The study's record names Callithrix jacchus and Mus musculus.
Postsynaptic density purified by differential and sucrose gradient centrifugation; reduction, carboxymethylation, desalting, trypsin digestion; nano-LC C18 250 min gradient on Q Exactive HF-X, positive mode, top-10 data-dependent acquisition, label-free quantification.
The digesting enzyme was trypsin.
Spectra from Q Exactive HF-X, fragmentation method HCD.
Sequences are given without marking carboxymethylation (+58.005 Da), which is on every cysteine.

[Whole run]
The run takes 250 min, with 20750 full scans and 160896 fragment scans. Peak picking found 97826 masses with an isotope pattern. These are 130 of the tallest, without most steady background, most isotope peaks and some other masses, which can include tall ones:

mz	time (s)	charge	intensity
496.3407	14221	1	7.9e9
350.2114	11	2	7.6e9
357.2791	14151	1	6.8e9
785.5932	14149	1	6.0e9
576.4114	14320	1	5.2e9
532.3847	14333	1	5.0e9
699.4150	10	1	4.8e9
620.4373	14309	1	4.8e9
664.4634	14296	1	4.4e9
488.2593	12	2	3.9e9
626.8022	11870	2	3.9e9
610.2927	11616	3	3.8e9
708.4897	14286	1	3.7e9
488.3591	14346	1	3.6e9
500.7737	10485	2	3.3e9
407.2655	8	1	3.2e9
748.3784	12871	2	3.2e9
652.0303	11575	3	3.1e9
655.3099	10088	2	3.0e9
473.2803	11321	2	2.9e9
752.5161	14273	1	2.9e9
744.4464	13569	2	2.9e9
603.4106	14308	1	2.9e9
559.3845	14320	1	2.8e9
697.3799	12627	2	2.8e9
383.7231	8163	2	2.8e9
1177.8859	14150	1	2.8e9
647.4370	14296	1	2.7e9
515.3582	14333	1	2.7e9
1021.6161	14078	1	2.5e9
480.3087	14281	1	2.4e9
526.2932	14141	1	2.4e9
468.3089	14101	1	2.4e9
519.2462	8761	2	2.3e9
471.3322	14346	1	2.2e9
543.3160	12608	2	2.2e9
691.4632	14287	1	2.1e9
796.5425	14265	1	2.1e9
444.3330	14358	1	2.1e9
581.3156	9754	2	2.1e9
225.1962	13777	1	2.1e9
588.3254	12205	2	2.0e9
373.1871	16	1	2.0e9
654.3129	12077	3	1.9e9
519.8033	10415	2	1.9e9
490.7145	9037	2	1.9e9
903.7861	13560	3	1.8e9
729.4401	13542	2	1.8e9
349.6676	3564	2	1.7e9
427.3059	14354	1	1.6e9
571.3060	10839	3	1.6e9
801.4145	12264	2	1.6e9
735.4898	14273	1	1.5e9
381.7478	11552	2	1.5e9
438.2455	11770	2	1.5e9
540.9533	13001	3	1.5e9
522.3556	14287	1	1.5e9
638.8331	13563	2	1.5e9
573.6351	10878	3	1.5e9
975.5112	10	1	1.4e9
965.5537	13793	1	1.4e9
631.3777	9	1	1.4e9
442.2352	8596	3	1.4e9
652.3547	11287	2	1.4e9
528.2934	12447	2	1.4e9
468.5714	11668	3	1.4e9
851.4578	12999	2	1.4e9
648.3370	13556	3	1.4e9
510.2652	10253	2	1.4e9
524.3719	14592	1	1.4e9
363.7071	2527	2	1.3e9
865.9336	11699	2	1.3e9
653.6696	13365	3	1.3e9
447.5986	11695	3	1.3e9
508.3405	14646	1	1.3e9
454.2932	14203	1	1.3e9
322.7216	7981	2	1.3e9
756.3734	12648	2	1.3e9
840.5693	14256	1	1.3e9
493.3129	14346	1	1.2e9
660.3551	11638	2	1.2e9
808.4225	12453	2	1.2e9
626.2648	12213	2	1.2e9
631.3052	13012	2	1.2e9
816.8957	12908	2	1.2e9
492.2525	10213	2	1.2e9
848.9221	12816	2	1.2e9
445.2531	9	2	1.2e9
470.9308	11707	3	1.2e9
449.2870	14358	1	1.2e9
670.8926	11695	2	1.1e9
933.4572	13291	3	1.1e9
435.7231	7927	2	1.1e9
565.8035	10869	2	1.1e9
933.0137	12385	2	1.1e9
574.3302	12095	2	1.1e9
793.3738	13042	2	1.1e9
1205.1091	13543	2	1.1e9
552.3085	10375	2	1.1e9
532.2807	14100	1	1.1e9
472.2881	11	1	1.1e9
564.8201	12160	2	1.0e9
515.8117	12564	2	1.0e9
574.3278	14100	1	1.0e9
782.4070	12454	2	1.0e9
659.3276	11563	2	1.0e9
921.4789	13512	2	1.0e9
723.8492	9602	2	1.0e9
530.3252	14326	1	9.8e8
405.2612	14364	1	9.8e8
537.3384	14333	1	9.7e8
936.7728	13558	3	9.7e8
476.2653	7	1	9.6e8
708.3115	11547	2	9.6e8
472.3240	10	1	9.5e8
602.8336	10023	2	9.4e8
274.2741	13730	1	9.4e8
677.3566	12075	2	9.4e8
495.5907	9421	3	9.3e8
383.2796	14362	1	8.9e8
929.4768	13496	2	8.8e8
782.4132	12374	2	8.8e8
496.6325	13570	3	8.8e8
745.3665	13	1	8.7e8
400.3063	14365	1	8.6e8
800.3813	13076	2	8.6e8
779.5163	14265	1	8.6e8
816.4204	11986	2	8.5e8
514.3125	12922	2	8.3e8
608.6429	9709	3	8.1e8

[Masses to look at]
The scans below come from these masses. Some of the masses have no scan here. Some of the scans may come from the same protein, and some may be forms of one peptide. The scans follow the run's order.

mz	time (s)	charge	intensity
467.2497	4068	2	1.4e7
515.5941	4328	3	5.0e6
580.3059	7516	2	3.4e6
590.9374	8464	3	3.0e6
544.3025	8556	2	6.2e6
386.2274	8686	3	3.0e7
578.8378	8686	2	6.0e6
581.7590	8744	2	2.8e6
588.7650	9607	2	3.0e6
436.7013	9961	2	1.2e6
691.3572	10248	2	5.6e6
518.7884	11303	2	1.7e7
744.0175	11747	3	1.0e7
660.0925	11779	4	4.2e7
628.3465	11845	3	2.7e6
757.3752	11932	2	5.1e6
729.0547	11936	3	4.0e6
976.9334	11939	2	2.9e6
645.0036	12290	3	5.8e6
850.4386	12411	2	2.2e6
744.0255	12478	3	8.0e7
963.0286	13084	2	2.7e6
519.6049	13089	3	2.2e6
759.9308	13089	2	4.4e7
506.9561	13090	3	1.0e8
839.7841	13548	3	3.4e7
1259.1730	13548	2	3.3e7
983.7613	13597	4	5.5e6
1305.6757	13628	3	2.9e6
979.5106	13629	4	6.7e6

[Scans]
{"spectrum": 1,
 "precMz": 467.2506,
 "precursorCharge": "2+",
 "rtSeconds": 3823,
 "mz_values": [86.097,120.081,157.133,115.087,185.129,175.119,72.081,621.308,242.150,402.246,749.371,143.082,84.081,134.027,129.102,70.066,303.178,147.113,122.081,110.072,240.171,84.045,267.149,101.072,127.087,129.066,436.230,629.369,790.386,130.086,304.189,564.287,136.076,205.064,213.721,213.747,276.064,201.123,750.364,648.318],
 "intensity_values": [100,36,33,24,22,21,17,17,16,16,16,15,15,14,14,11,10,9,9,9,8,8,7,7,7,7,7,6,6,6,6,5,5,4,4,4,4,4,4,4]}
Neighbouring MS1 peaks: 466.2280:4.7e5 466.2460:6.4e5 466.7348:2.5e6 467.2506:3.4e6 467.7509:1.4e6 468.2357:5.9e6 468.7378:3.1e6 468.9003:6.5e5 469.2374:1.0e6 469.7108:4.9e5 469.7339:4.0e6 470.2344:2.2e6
Proposed peptide: LAGAGGAGGFR (almost certain, 99%)
From: Alpha-internexin (INA, U3CGH3)
Peak assignments:
mz,ion
86.097,immonium L/I
101.072,int AG-CO
120.081,immonium F
129.066,int AG
157.133,a2
175.119,y1
185.129,b2
242.150,b3
436.230,y4
564.287,y6
621.308,y7
749.371,y9

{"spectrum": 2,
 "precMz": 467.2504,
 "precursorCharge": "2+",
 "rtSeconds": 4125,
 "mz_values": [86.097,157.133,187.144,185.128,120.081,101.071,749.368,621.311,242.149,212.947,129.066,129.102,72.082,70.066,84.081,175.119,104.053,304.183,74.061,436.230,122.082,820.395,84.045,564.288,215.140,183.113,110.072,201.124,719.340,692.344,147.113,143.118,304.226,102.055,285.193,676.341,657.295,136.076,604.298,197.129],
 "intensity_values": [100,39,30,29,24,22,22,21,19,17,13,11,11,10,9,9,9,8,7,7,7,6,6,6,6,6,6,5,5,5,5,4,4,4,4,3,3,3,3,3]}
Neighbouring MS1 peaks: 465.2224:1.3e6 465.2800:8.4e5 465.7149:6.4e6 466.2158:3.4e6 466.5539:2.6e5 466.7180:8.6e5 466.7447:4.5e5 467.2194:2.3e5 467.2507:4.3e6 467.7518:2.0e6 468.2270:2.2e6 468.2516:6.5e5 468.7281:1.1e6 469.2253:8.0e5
Same precursor as scan 1, but 5 min later. Shared peaks include that scan's b2, b3, y1, y4, y6, y7 and y9.
Proposed peptide: LAGAGGAGGFR (almost certain, 99%)
From: Alpha-internexin (INA, U3CGH3)
Peak assignments:
mz,ion
86.097,immonium L/I
101.071,int AG-CO
120.081,immonium F
129.066,int AG
157.133,a2
175.119,y1
185.128,b2
242.149,b3
436.230,y4
564.288,y6
621.311,y7
692.344,y8
749.368,y9
820.395,y10

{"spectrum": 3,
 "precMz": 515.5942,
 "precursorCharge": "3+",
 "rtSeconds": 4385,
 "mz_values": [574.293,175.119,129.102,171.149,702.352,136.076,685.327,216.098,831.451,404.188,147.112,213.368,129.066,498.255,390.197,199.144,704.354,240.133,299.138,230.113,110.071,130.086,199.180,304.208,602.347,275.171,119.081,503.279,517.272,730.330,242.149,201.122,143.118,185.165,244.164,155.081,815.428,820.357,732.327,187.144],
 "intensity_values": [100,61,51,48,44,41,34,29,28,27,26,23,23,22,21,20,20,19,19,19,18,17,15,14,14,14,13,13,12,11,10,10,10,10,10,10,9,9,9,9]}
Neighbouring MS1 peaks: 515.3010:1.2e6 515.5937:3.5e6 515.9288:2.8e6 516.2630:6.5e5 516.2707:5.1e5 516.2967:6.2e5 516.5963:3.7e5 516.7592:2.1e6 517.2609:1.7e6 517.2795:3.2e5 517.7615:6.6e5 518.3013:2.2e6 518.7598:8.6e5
Proposed peptide: TNEKEQLQGLNDR (almost certain, 99%)
From: Alpha-internexin (INA, U3CGH3)
Peak assignments:
mz,ion
175.119,y1
216.098,b2
404.188,y3
517.272,y4
574.293,y5
685.327,y6-NH3
702.352,y6
730.330,b6
815.428,y7

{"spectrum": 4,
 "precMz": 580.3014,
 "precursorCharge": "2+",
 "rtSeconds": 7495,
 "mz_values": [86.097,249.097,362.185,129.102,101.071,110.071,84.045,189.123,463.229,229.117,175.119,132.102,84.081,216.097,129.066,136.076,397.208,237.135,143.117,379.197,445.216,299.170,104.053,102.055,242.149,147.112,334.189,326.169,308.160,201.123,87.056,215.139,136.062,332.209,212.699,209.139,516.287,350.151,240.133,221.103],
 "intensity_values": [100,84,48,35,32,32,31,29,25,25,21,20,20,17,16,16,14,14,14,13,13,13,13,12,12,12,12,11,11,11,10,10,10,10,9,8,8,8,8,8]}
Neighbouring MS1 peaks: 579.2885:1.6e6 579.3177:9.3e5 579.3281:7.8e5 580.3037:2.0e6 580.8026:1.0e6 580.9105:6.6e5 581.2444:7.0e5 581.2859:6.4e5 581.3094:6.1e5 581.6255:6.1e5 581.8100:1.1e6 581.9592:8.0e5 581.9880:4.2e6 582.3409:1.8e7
Proposed peptide: TNEKEQLQGL (less likely, 35%)
From: Alpha-internexin (INA, U3CGH3), if the peptide is right
Peak assignments:
mz,ion
84.045,immonium E-H2O
84.081,immonium K-NH3
86.097,immonium L/I
87.056,immonium N
101.071,immonium Q
102.055,immonium E
132.102,y1
189.123,y2
216.097,b2
299.170,y3-H2O

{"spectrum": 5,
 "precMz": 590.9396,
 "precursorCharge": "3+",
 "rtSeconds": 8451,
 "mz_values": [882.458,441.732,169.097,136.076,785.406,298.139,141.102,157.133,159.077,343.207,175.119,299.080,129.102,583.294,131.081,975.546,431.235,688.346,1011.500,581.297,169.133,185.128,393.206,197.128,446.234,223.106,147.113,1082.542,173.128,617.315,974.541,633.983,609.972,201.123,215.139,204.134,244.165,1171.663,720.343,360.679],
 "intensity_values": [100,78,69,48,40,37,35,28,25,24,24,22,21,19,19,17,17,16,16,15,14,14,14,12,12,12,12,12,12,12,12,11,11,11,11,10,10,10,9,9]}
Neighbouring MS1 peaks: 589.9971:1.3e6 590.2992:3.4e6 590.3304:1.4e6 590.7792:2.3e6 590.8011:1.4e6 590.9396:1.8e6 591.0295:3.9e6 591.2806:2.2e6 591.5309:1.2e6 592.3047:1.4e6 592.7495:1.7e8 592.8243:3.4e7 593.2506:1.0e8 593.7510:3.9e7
Proposed peptide: HLGHCTDTDDTSLLGK (about even, 60%)
From: Myb/SANT-like DNA-binding domain-containing protein 3 (TMEFF1, F6T7D1), if the peptide is right
Peak assignments:
mz,ion
129.102,y1-H2O
147.113,y1
204.134,y2
583.294,y11++

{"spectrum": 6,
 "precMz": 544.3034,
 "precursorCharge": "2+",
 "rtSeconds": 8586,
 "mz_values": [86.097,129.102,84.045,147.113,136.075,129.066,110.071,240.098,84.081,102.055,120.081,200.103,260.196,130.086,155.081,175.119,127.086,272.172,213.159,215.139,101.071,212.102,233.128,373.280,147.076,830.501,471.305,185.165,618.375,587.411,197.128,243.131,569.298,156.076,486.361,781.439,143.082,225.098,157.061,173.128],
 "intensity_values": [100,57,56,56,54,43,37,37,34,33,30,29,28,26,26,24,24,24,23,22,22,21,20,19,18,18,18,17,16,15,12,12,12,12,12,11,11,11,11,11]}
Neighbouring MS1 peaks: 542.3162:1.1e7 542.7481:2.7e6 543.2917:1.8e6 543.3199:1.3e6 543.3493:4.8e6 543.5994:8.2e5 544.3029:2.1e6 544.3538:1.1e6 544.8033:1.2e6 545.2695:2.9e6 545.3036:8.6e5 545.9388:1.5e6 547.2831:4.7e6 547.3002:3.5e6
Proposed peptide: EQDQTLLLK (almost certain, 99%)
From: CLIP-associating protein 1 (CLASP1, F6UNK3)
Peak assignments:
mz,ion
84.045,immonium E-H2O
84.081,immonium K-NH3
86.097,immonium L/I
101.071,immonium Q
102.055,a1
129.102,y1-H2O
130.086,y1-NH3
147.113,y1
240.098,b2-H2O
260.196,y2
373.280,y3
486.361,y4
587.411,y5
830.501,y7

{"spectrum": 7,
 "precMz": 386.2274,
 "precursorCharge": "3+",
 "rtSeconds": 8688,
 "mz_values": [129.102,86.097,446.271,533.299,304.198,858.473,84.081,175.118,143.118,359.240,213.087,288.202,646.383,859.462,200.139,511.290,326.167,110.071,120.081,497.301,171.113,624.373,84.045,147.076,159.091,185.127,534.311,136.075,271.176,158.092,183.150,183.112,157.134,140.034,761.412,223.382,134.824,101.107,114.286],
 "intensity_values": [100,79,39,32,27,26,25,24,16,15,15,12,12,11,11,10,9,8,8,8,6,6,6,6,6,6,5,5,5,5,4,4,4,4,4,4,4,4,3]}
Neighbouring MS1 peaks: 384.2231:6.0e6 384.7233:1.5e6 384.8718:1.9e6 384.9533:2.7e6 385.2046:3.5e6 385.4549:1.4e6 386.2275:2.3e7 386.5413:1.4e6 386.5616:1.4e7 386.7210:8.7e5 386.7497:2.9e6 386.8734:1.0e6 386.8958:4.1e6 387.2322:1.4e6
Proposed peptide: VAKPDLSSALR (almost certain, 99%)
From: Alpha-internexin (INA, U3CGH3)
Peak assignments:
mz,ion
84.081,immonium K-NH3
86.097,immonium L/I
101.107,immonium K
143.118,a2
157.134,int AL-CO
158.092,y1-NH3
171.113,b2
175.118,y1
185.127,int AL
200.139,int AK
213.087,int PD
271.176,y2-NH3
288.202,y2
359.240,y3
446.271,y4
511.290,b5
533.299,y5
624.373,b6
646.383,y6
761.412,y7
858.473,y8

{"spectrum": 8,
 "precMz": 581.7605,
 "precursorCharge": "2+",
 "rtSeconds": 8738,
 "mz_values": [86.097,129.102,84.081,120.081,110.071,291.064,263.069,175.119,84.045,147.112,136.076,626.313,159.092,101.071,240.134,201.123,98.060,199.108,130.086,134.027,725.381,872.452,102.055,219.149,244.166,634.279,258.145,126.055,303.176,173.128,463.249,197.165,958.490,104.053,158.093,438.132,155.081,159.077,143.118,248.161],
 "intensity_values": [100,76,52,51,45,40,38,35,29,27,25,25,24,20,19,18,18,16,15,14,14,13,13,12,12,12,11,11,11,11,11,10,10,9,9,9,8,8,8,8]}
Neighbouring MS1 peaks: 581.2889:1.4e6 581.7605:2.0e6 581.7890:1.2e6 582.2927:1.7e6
Proposed peptide: CEFVYSTQK (almost certain, 99%)
From: a variant or close relative of Myb/SANT-like DNA-binding domain-containing protein 3 (TMEFF1, F6T7D1)
Peak assignments:
mz,ion
84.045,immonium E-H2O
84.081,immonium K-NH3
101.071,immonium Q
102.055,immonium E
120.081,immonium F
129.102,y1-H2O
130.086,y1-NH3
134.027,a1
136.076,immonium Y
147.112,y1
258.145,y2-NH3
263.069,a2
291.064,b2
438.132,b3
463.249,y4
626.313,y5
725.381,y6
872.452,y7

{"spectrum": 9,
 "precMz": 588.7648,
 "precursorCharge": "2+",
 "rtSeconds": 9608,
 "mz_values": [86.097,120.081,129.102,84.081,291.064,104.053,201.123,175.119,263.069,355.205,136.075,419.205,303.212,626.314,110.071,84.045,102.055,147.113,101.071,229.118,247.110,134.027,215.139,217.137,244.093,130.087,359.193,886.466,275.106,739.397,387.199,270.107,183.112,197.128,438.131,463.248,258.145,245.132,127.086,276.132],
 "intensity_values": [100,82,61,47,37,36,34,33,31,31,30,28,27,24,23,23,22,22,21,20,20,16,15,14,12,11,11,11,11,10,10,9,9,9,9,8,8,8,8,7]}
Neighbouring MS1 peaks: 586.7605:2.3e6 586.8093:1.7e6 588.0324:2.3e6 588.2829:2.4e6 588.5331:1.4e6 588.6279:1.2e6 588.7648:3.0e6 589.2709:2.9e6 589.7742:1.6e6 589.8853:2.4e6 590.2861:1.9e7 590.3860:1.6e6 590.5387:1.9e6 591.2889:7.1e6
Proposed peptide: CEFIYSTQK (almost certain, 99%)
From: Myb/SANT-like DNA-binding domain-containing protein 3 (TMEFF1, F6T7D1)
Peak assignments:
mz,ion
84.045,immonium E-H2O
84.081,immonium K-NH3
86.097,immonium L/I
101.071,immonium Q
102.055,immonium E
120.081,immonium F
129.102,y1-H2O
130.087,y1-NH3
134.027,a1
136.075,immonium Y
147.113,y1
258.145,y2-NH3
263.069,a2
291.064,b2
359.193,y3-NH3
438.131,b3
463.248,y4
626.314,y5
739.397,y6
886.466,y7

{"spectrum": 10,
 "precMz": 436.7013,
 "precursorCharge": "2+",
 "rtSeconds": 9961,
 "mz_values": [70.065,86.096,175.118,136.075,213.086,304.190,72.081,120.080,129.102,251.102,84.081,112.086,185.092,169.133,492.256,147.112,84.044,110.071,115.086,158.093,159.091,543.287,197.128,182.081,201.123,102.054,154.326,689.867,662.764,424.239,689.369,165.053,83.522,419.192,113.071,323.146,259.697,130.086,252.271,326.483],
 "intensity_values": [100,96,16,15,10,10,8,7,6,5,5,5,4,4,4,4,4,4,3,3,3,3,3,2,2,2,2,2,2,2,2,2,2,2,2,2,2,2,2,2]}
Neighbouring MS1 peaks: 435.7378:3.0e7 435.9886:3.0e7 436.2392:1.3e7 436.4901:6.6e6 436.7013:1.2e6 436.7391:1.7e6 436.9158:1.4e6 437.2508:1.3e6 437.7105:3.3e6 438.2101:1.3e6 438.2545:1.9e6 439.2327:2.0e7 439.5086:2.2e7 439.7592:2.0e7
Proposed peptide: unknown

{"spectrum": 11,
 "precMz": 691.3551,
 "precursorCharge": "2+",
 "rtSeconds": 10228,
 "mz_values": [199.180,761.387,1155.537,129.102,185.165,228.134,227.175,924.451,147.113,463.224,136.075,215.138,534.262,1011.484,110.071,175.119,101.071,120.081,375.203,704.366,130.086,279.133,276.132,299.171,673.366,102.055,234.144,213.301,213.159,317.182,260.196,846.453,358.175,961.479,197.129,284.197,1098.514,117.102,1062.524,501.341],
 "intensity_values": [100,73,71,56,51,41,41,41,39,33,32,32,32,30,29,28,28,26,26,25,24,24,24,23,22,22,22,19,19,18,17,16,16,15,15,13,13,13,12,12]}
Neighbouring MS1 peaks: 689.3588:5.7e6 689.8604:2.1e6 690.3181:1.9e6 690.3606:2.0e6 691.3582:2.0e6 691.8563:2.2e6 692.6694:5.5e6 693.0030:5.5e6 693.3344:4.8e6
Proposed peptide: LLGSSYGGLAGGSSR (almost certain, 99%)
From: CLIP-associating protein 1 (CLASP1, F6UNK3)
Peak assignments:
mz,ion
136.075,immonium Y
175.119,y1
199.180,a2
227.175,b2
228.134,int GGL
284.197,b3
299.171,int GGLA
463.224,y5
534.262,y6
704.366,y8
761.387,y9
924.451,y10
1011.484,y11
1098.514,y12
1155.537,y13

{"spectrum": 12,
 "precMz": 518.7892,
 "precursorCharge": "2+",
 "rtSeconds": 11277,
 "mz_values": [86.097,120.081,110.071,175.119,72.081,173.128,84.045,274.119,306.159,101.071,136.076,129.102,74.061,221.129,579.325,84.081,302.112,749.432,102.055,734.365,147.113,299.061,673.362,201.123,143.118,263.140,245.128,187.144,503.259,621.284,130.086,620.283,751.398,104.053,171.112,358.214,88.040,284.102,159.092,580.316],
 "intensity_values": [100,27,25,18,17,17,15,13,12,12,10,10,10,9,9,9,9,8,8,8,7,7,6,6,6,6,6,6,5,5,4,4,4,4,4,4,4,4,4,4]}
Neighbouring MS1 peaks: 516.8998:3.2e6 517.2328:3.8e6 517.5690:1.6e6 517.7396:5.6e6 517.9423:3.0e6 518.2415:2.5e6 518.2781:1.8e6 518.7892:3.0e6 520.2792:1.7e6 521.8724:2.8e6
Proposed peptide: SSLGLGLAYR (less likely, 35%)
From: Alpha-internexin (INA, U3CGH3), if the peptide is right
Peak assignments:
mz,ion
86.097,immonium L/I
136.076,immonium Y
175.119,y1
579.325,y5
749.432,y7

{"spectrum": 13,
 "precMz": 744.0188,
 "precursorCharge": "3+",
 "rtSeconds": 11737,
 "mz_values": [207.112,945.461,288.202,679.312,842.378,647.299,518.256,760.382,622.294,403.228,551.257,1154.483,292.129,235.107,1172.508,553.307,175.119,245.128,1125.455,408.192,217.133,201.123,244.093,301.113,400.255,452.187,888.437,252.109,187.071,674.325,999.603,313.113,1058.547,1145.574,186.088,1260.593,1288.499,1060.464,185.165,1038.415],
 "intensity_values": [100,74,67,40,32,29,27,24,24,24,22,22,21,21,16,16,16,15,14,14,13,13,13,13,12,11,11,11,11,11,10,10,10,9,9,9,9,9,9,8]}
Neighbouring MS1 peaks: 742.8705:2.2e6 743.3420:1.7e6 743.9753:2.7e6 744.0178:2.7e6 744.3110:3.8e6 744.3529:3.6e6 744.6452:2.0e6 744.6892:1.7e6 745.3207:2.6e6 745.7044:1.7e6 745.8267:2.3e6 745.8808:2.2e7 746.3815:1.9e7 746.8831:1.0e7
Proposed peptide: HNAEVAGYQDSIGQLEN[Deamidated]DLR (almost certain, 99%)
From: Alpha-internexin (INA, U3CGH3)
Peak assignments:
mz,ion
175.119,y1
186.088,int NA
201.123,int SI
244.093,int QD
252.109,b2
288.202,y2
292.129,int YQ
403.228,y3
452.187,b4
518.256,y4
551.257,b5
622.294,b6
647.299,y5
679.312,b7
760.382,y6
842.378,b8
888.437,y7
945.461,y8
1058.547,y9
1145.574,y10
1154.483,b11-H2O
1172.508,b11
1260.593,y11

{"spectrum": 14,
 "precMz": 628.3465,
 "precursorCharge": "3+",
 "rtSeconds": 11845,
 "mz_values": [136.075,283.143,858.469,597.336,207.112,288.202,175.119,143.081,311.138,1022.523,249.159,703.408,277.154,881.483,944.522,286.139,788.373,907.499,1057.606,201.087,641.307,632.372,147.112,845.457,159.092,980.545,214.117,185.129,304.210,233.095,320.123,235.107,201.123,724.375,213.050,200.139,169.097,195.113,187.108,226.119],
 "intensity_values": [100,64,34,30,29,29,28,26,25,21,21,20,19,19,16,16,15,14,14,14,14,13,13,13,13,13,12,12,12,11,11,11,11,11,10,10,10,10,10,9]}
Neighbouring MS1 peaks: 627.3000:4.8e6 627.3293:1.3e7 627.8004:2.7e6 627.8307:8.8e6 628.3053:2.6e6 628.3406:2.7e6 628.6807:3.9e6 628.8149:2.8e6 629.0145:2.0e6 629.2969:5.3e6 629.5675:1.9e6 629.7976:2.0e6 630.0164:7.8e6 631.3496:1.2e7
Compared with scan 7, this peptide measures about 726.36 Da heavier. Recurring here: scan 7's y1, y2 and y8.
Proposed peptide: AAAEVDVAVAKPDLSSALR (more likely than not, 80%)
From: Alpha-internexin (INA, U3CGH3), if the peptide is right
Peak assignments:
mz,ion
143.081,b2
175.119,y1
214.117,b3
288.202,y2
858.469,y8
1057.606,y10

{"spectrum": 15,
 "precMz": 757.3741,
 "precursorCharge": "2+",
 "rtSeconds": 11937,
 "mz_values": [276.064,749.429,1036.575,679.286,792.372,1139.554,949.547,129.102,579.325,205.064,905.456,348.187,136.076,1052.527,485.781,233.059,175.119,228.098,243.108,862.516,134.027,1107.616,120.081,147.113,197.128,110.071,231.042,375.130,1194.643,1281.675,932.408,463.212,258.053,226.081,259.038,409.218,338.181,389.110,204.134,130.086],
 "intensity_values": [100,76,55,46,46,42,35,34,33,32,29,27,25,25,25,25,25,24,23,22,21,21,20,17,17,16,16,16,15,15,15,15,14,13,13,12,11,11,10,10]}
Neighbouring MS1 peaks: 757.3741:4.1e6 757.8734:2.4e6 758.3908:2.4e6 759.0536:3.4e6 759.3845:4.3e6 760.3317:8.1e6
Proposed peptide: ACSSASSLGLGLAYR (almost certain, 99%)
From: Alpha-internexin (INA, U3CGH3)
Peak assignments:
mz,ion
136.076,immonium Y
175.119,y1
205.064,a2
233.059,b2
338.181,y2
389.110,b4-H2O
409.218,y3
579.325,y5
749.429,y7
862.516,y8
949.547,y9
1036.575,y10
1107.616,y11
1194.643,y12
1281.675,y13

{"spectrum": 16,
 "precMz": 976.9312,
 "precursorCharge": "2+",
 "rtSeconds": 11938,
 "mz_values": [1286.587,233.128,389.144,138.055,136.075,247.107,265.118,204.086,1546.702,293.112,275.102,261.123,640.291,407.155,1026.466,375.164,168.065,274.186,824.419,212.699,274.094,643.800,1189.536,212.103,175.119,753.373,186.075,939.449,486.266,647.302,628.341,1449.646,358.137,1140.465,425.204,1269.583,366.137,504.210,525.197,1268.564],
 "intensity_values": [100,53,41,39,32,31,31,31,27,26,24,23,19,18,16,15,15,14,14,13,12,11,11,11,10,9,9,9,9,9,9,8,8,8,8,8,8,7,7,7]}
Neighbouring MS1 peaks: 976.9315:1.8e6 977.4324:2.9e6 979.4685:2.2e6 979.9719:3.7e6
Proposed peptide: EYNPYPYSDAINTYDK (almost certain, 99%)
From: CLIP-associating protein 1 (CLASP1, F6UNK3)
Peak assignments:
mz,ion
136.075,immonium Y
212.103,int NP
233.128,int PY-CO
261.123,int PY
265.118,a2
275.102,b2-H2O
293.112,b2
375.164,int YNP
389.144,b3-H2O
407.155,b3
425.204,y3
504.210,b4
640.291,y5
643.800,y11++
647.302,int PYSDAI
753.373,y6
824.419,y7
939.449,y8
1026.466,y9
1189.536,y10
1268.564,y11-H2O
1269.583,y11-NH3
1286.587,y11
1449.646,y12
1546.702,y13

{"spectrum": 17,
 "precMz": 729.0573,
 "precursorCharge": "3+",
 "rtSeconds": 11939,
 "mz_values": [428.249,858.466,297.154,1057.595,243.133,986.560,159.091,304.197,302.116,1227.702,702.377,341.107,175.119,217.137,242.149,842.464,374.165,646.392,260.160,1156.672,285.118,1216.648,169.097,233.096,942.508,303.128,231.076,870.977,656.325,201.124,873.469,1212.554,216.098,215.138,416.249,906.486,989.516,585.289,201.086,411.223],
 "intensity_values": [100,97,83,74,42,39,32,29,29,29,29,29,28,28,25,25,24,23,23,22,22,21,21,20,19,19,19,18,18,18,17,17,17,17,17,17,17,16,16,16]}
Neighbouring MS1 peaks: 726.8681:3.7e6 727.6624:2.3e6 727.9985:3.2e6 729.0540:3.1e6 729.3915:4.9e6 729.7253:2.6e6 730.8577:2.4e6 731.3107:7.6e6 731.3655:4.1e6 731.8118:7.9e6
Relative to scan 7, this peptide measures about 1028.49 Da heavier. Recurring here: that scan's y1, y6 and y8.
Proposed peptide: SSQAAAEVDVAVAKPDLSSALR (highly likely, 90%)
From: Alpha-internexin (INA, U3CGH3)
Peak assignments:
mz,ion
175.119,y1
242.149,int AVA
285.118,b3-H2O
303.128,b3
374.165,b4
646.392,y6
858.466,y8
870.977,y17++
906.486,y18++
986.560,y9
1057.595,y10
1156.672,y11
1227.702,y12

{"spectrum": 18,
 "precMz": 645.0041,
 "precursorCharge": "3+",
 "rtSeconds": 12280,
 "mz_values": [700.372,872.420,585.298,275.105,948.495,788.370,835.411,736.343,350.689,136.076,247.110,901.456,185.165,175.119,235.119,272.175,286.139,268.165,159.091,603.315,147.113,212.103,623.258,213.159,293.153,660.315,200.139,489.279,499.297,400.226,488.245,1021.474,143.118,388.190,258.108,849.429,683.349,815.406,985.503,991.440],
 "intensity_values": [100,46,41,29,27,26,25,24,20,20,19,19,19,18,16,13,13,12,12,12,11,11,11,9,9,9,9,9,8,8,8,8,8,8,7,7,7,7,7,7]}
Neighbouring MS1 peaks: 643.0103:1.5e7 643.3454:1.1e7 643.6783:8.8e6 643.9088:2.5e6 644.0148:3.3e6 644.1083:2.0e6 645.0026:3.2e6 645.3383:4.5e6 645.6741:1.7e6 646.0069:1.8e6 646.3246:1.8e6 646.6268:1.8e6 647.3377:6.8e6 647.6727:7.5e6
Proposed peptide: IVPHICNLLGDPNSQVR (almost certain, 99%)
From: CLIP-associating protein 1 (CLASP1, F6UNK3)
Peak assignments:
mz,ion
175.119,y1
185.165,a2
212.103,int PN
213.159,b2
235.119,int PH
247.110,int IC-CO
275.105,int IC
286.139,int LGD
350.689,y6++
489.279,y4
603.315,y5
623.258,int PHICN
683.349,y6-NH3
700.372,y6
736.343,int PHICNL
815.406,y7
835.411,b7
872.420,y8
901.456,y16-H2O++
948.495,b8
985.503,y9

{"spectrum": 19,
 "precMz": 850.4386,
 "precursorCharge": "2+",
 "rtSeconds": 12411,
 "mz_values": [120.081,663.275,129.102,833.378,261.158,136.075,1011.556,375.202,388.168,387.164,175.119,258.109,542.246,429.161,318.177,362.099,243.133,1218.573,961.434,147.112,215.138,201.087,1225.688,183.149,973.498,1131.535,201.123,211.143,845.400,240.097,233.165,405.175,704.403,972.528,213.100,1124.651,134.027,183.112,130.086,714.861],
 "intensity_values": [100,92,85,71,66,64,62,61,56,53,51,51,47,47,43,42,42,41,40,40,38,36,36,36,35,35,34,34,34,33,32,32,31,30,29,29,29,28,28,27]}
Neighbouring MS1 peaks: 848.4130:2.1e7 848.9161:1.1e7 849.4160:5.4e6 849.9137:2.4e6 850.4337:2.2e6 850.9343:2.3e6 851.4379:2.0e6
Proposed peptide: EACITLGHLSSVLGNK (almost certain, 99%)
From: CLIP-associating protein 1 (CLASP1, F6UNK3)
Peak assignments:
mz,ion
129.102,y1-H2O
130.086,y1-NH3
147.112,y1
201.087,b2
261.158,y2
318.177,y3
362.099,b3
704.403,y7
1011.556,y10
1124.651,y11
1225.688,y12

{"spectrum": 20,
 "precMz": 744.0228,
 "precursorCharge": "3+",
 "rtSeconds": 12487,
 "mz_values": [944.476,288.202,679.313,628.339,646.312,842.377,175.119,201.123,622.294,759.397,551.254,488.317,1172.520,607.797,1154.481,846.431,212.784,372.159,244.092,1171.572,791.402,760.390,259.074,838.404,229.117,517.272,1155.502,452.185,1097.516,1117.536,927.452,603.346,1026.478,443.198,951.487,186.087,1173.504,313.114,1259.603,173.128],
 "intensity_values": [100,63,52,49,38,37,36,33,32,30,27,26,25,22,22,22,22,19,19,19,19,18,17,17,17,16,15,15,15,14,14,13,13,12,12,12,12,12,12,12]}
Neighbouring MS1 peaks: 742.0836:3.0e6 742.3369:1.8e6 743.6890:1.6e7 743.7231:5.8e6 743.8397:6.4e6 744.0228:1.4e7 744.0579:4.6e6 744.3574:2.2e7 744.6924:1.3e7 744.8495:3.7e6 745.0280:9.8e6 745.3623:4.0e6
Proposed peptide: HNAEVAGYQDSIGQLENDLR with an M+1 precursor (almost certain, 99%)
From: Alpha-internexin (INA, U3CGH3)
Peak assignments:
mz,ion
173.128,int SI-CO
175.119,y1
186.087,int NA
201.123,int SI
229.117,int EV
244.092,int QD
288.202,y2
452.185,b4
517.272,y4
551.254,b5
622.294,b6
646.312,y5
679.313,b7
759.397,y6
842.377,b8
927.452,y8-NH3
944.476,y8
1154.481,b11-H2O

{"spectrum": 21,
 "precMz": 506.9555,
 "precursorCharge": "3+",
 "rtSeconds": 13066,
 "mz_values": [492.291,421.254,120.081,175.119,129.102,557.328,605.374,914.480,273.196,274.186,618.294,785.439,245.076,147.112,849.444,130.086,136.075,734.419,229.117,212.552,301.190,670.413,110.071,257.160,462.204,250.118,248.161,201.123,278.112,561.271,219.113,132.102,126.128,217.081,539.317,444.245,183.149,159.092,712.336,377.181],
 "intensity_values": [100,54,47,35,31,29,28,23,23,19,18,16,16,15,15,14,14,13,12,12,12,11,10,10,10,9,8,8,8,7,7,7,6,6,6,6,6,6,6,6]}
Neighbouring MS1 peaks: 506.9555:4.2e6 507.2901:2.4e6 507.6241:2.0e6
Proposed peptide: KVESLLDELAFVR (almost certain, 99%)
From: Alpha-internexin (INA, U3CGH3)
Peak assignments:
mz,ion
120.081,immonium F
175.119,y1
201.123,int SL
217.081,int ES
219.113,int AF
229.117,int VE
245.076,int DE
257.160,y2-NH3
274.186,y2
421.254,y3
444.245,b4
492.291,y4
539.317,b5-H2O
557.328,b5
605.374,y5
670.413,b6
734.419,y6
785.439,b7
849.444,y7
914.480,b8

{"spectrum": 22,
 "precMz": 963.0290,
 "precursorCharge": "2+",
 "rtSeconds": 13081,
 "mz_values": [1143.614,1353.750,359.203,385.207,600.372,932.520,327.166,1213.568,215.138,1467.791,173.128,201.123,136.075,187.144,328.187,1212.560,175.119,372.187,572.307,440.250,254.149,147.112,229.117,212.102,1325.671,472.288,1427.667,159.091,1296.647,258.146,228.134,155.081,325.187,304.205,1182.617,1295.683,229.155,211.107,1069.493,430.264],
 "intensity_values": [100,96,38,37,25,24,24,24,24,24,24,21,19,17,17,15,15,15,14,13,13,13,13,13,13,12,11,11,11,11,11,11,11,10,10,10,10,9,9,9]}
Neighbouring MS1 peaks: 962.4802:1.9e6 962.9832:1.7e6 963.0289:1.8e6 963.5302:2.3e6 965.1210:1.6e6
Proposed peptide: SISGLNPLPNPSYLLPSR (highly likely, 90%)
From: Alpha-internexin (INA, U3CGH3)
Peak assignments:
mz,ion
136.075,immonium Y
173.128,a2
175.119,y1
201.123,b2
212.102,int NP
228.134,int LN
258.146,int ISG
325.187,int LNP
327.166,b4-H2O
359.203,y3
372.187,int SGLN
440.250,b5-H2O
472.288,y4
572.307,b6
932.520,y8
1143.614,y10
1353.750,y12
1467.791,y13

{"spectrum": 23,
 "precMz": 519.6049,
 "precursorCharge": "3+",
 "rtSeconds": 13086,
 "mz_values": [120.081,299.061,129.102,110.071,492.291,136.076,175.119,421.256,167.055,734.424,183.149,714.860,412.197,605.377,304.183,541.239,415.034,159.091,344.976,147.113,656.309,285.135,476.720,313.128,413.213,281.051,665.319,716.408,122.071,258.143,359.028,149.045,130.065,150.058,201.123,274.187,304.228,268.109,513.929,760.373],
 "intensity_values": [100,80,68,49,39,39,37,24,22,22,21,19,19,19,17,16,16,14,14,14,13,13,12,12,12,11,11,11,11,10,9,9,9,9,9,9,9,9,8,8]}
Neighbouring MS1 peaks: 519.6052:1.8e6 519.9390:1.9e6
Against scan 21, the neutral mass is about 37.95 Da heavier. The peaks in common include that scan's y1, y2, y3, y4, y5 and y6.
Proposed peptide: KVESLLDELAFVR plus a calcium ion in place of two protons (+37.947 Da), site not determined (highly likely, 90%)
From: Alpha-internexin (INA, U3CGH3)
Peak assignments:
mz,ion
120.081,immonium F
175.119,y1
201.123,int SL
274.187,y2
412.197,b7++
421.256,y3
476.720,b8++
492.291,y4
513.929,prec-NH3+++
605.377,y5
656.309,y11-H2O++
665.319,y11++
714.860,y12++
716.408,y6-H2O
734.424,y6

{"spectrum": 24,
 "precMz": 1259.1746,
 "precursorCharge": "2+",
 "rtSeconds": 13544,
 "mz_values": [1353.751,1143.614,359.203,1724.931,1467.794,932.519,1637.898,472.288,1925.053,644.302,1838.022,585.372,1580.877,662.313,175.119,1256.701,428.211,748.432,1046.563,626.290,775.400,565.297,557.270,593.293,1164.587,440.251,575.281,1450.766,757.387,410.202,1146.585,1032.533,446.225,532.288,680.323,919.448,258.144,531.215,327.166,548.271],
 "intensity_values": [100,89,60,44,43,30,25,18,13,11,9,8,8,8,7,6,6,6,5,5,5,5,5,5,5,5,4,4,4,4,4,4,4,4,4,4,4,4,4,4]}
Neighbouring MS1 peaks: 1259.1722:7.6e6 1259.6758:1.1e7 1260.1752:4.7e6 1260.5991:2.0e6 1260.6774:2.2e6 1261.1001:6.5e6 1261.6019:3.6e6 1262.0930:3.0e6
Against scan 22, the neutral mass is about 592.29 Da heavier. Shared peaks include scan 22's y1, y3, y4, y8, y10, y12 and y13. Moved by the same mass: scan 22's b6 to 1164.587 (b12 here).
Proposed peptide: FSTSGLSISGLNPLPNPSYLLPSR (almost certain, 99%)
From: Alpha-internexin (INA, U3CGH3)
Peak assignments:
mz,ion
175.119,y1
258.144,int SGL
359.203,y3
472.288,y4
565.297,a6
575.281,b6-H2O
585.372,y5
593.293,b6
662.313,b7-H2O
680.323,b7
748.432,y6
775.400,b8-H2O
919.448,b10-H2O
932.519,y8
1032.533,b11-H2O
1046.563,y9
1143.614,y10
1146.585,b12-H2O
1164.587,b12
1256.701,y11
1353.751,y12
1450.766,y13-NH3
1467.794,y13
1580.877,y14
1637.898,y15
1724.931,y16
1838.022,y17
1925.053,y18

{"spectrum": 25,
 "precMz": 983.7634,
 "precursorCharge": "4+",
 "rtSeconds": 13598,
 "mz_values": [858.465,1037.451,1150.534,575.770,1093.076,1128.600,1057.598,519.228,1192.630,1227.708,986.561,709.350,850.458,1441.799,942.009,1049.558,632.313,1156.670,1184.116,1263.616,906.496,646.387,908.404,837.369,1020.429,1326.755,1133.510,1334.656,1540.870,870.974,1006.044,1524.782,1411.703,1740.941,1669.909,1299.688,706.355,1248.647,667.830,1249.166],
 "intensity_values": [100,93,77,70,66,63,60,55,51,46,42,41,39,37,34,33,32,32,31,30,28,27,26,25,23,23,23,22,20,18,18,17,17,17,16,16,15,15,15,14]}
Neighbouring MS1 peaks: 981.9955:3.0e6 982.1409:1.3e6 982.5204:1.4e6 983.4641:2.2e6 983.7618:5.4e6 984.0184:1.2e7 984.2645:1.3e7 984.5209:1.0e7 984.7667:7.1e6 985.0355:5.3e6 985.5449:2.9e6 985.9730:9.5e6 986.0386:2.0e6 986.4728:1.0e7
Relative to scan 17, this peptide measures about 1746.87 Da heavier. Recurring here: scan 17's y6, y8, y9, y10, y11, y12, y17++ and y18++.
Proposed peptide: QVHDEEVAELLATLQASSQAAAEVDVAVAKPDLSSALR (almost certain, 98%)
From: Alpha-internexin (INA, U3CGH3)
Peak assignments:
mz,ion
519.228,b9++
575.770,b10++
632.313,b11++
646.387,y6
667.830,b12++
709.350,b13-H2O++
837.369,b7
858.465,y8
870.974,y17++
906.496,y18++
908.404,b8
942.009,y19++
986.561,y9
1006.044,y20++
1020.429,b9-NH3
1037.451,b9
1049.558,y21++
1057.598,y10
1093.076,y22++
1128.600,y23++
1133.510,b10-NH3
1150.534,b10
1156.670,y11
1184.116,y24-NH3++
1192.630,y24++
1227.708,y12
1249.166,y25++
1263.616,b11
1299.688,y26++
1334.656,b12
1441.799,y14
1540.870,y15
1669.909,y16
1740.941,y17

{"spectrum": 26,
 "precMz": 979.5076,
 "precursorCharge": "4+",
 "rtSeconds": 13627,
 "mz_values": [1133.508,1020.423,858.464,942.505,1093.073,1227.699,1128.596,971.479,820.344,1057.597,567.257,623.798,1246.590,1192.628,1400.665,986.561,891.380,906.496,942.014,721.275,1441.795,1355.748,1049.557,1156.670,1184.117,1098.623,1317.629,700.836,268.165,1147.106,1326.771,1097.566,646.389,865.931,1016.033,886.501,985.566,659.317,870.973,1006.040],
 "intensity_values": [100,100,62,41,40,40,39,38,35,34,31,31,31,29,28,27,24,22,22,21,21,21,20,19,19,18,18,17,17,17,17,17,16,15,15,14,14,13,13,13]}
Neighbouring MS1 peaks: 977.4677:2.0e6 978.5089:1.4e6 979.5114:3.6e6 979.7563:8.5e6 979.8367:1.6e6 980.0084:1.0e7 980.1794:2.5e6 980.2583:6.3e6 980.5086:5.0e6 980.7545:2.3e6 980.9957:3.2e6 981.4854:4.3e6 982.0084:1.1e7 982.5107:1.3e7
Against scan 25, the neutral mass is about 17.02 Da lighter. Recurring here: scan 25's y17++, y18++, y19++, y20++, y21++, y22++, y23++ and y24++. Shifted by that mass, divided by the ion's charge: that scan's b7 to 820.344, b8 to 891.380, b9 to 1020.423, b10 to 1133.508, b10++ to 567.257.
Proposed peptide: [Gln->pyro-Glu]-QVHDEEVAELLATLQASSQAAAEVDVAVAKPDLSSALR (almost certain, 99%)
From: Alpha-internexin (INA, U3CGH3)
Peak assignments:
mz,ion
567.257,b10++
623.798,b11++
646.389,y6
659.317,b12++
700.836,b13-H2O++
721.275,b6
820.344,b7
858.464,y8
865.931,b16++
870.973,y17++
891.380,b8
906.496,y18++
942.014,y19++
986.561,y9
1006.040,y20++
1020.423,b9
1049.557,y21++
1057.597,y10
1093.073,y22++
1128.596,y23++
1133.508,b10
1156.670,y11
1184.117,y24-NH3++
1192.628,y24++
1227.699,y12
1246.590,b11
1317.629,b12
1326.771,y13
1400.665,b13-H2O
1441.795,y14

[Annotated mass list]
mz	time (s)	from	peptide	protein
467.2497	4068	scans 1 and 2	LAGAGGAGGFR	INA
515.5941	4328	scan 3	TNEKEQLQGLNDR	INA
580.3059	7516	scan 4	TNEKEQLQGL (only a guess)	INA, if the peptide is right
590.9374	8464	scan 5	HLGHCTDTDDTSLLGK (uncertain)	TMEFF1, if the peptide is right
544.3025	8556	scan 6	EQDQTLLLK	CLASP1
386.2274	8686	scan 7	VAKPDLSSALR	INA
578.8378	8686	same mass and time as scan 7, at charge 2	VAKPDLSSALR	INA
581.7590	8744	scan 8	CEFVYSTQK	a variant or close relative of TMEFF1
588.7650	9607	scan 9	CEFIYSTQK	TMEFF1
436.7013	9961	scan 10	not assigned	-
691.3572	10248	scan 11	LLGSSYGGLAGGSSR	CLASP1
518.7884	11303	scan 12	SSLGLGLAYR (only a guess)	INA, if the peptide is right
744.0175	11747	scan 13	HNAEVAGYQDSIGQLEN[Deamidated]DLR	INA
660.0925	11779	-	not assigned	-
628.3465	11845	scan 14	AAAEVDVAVAKPDLSSALR (uncertain)	INA, if the peptide is right
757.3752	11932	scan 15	ACSSASSLGLGLAYR	INA
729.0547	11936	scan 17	SSQAAAEVDVAVAKPDLSSALR	INA
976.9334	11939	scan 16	EYNPYPYSDAINTYDK	CLASP1
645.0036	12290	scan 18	IVPHICNLLGDPNSQVR	CLASP1
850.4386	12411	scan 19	EACITLGHLSSVLGNK	CLASP1
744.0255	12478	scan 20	HNAEVAGYQDSIGQLENDLR with an M+1 precursor	INA
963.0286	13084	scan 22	SISGLNPLPNPSYLLPSR	INA
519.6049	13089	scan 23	KVESLLDELAFVR, carrying a calcium ion in place of two protons (+37.947 Da) at an undetermined site	INA
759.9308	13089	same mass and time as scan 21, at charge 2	KVESLLDELAFVR	INA
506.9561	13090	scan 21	KVESLLDELAFVR	INA
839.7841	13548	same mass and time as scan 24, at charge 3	FSTSGLSISGLNPLPNPSYLLPSR	INA
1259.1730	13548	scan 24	FSTSGLSISGLNPLPNPSYLLPSR	INA
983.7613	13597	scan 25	QVHDEEVAELLATLQASSQAAAEVDVAVAKPDLSSALR	INA
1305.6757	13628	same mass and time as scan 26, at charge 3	[Gln->pyro-Glu]-QVHDEEVAELLATLQASSQAAAEVDVAVAKPDLSSALR	INA
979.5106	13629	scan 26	[Gln->pyro-Glu]-QVHDEEVAELLATLQASSQAAAEVDVAVAKPDLSSALR	INA

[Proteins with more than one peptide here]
- Scans 1, 2, 3, 7, 13, 15, 17, 20, 21, 22, 23, 24, 25 and 26: 10 peptides of Alpha-internexin (INA, U3CGH3). These scans cover residues 30-40, 54-68, 93-105, 217-267, 348-367 and 408-431 of its 499 residues. Scans 4, 12 and 14 may belong here too.
- Scans 6, 11, 16, 18 and 19: 5 peptides of CLIP-associating protein 1 (CLASP1, F6UNK3). These scans cover residues 109-117, 168-184, 387-402, 693-707 and 1272-1287 of its 1547 residues.
- Scans 8 and 9: 2 peptides of Myb/SANT-like DNA-binding domain-containing protein 3 (TMEFF1, F6T7D1) or of its close relatives. Scan 5 may belong here too.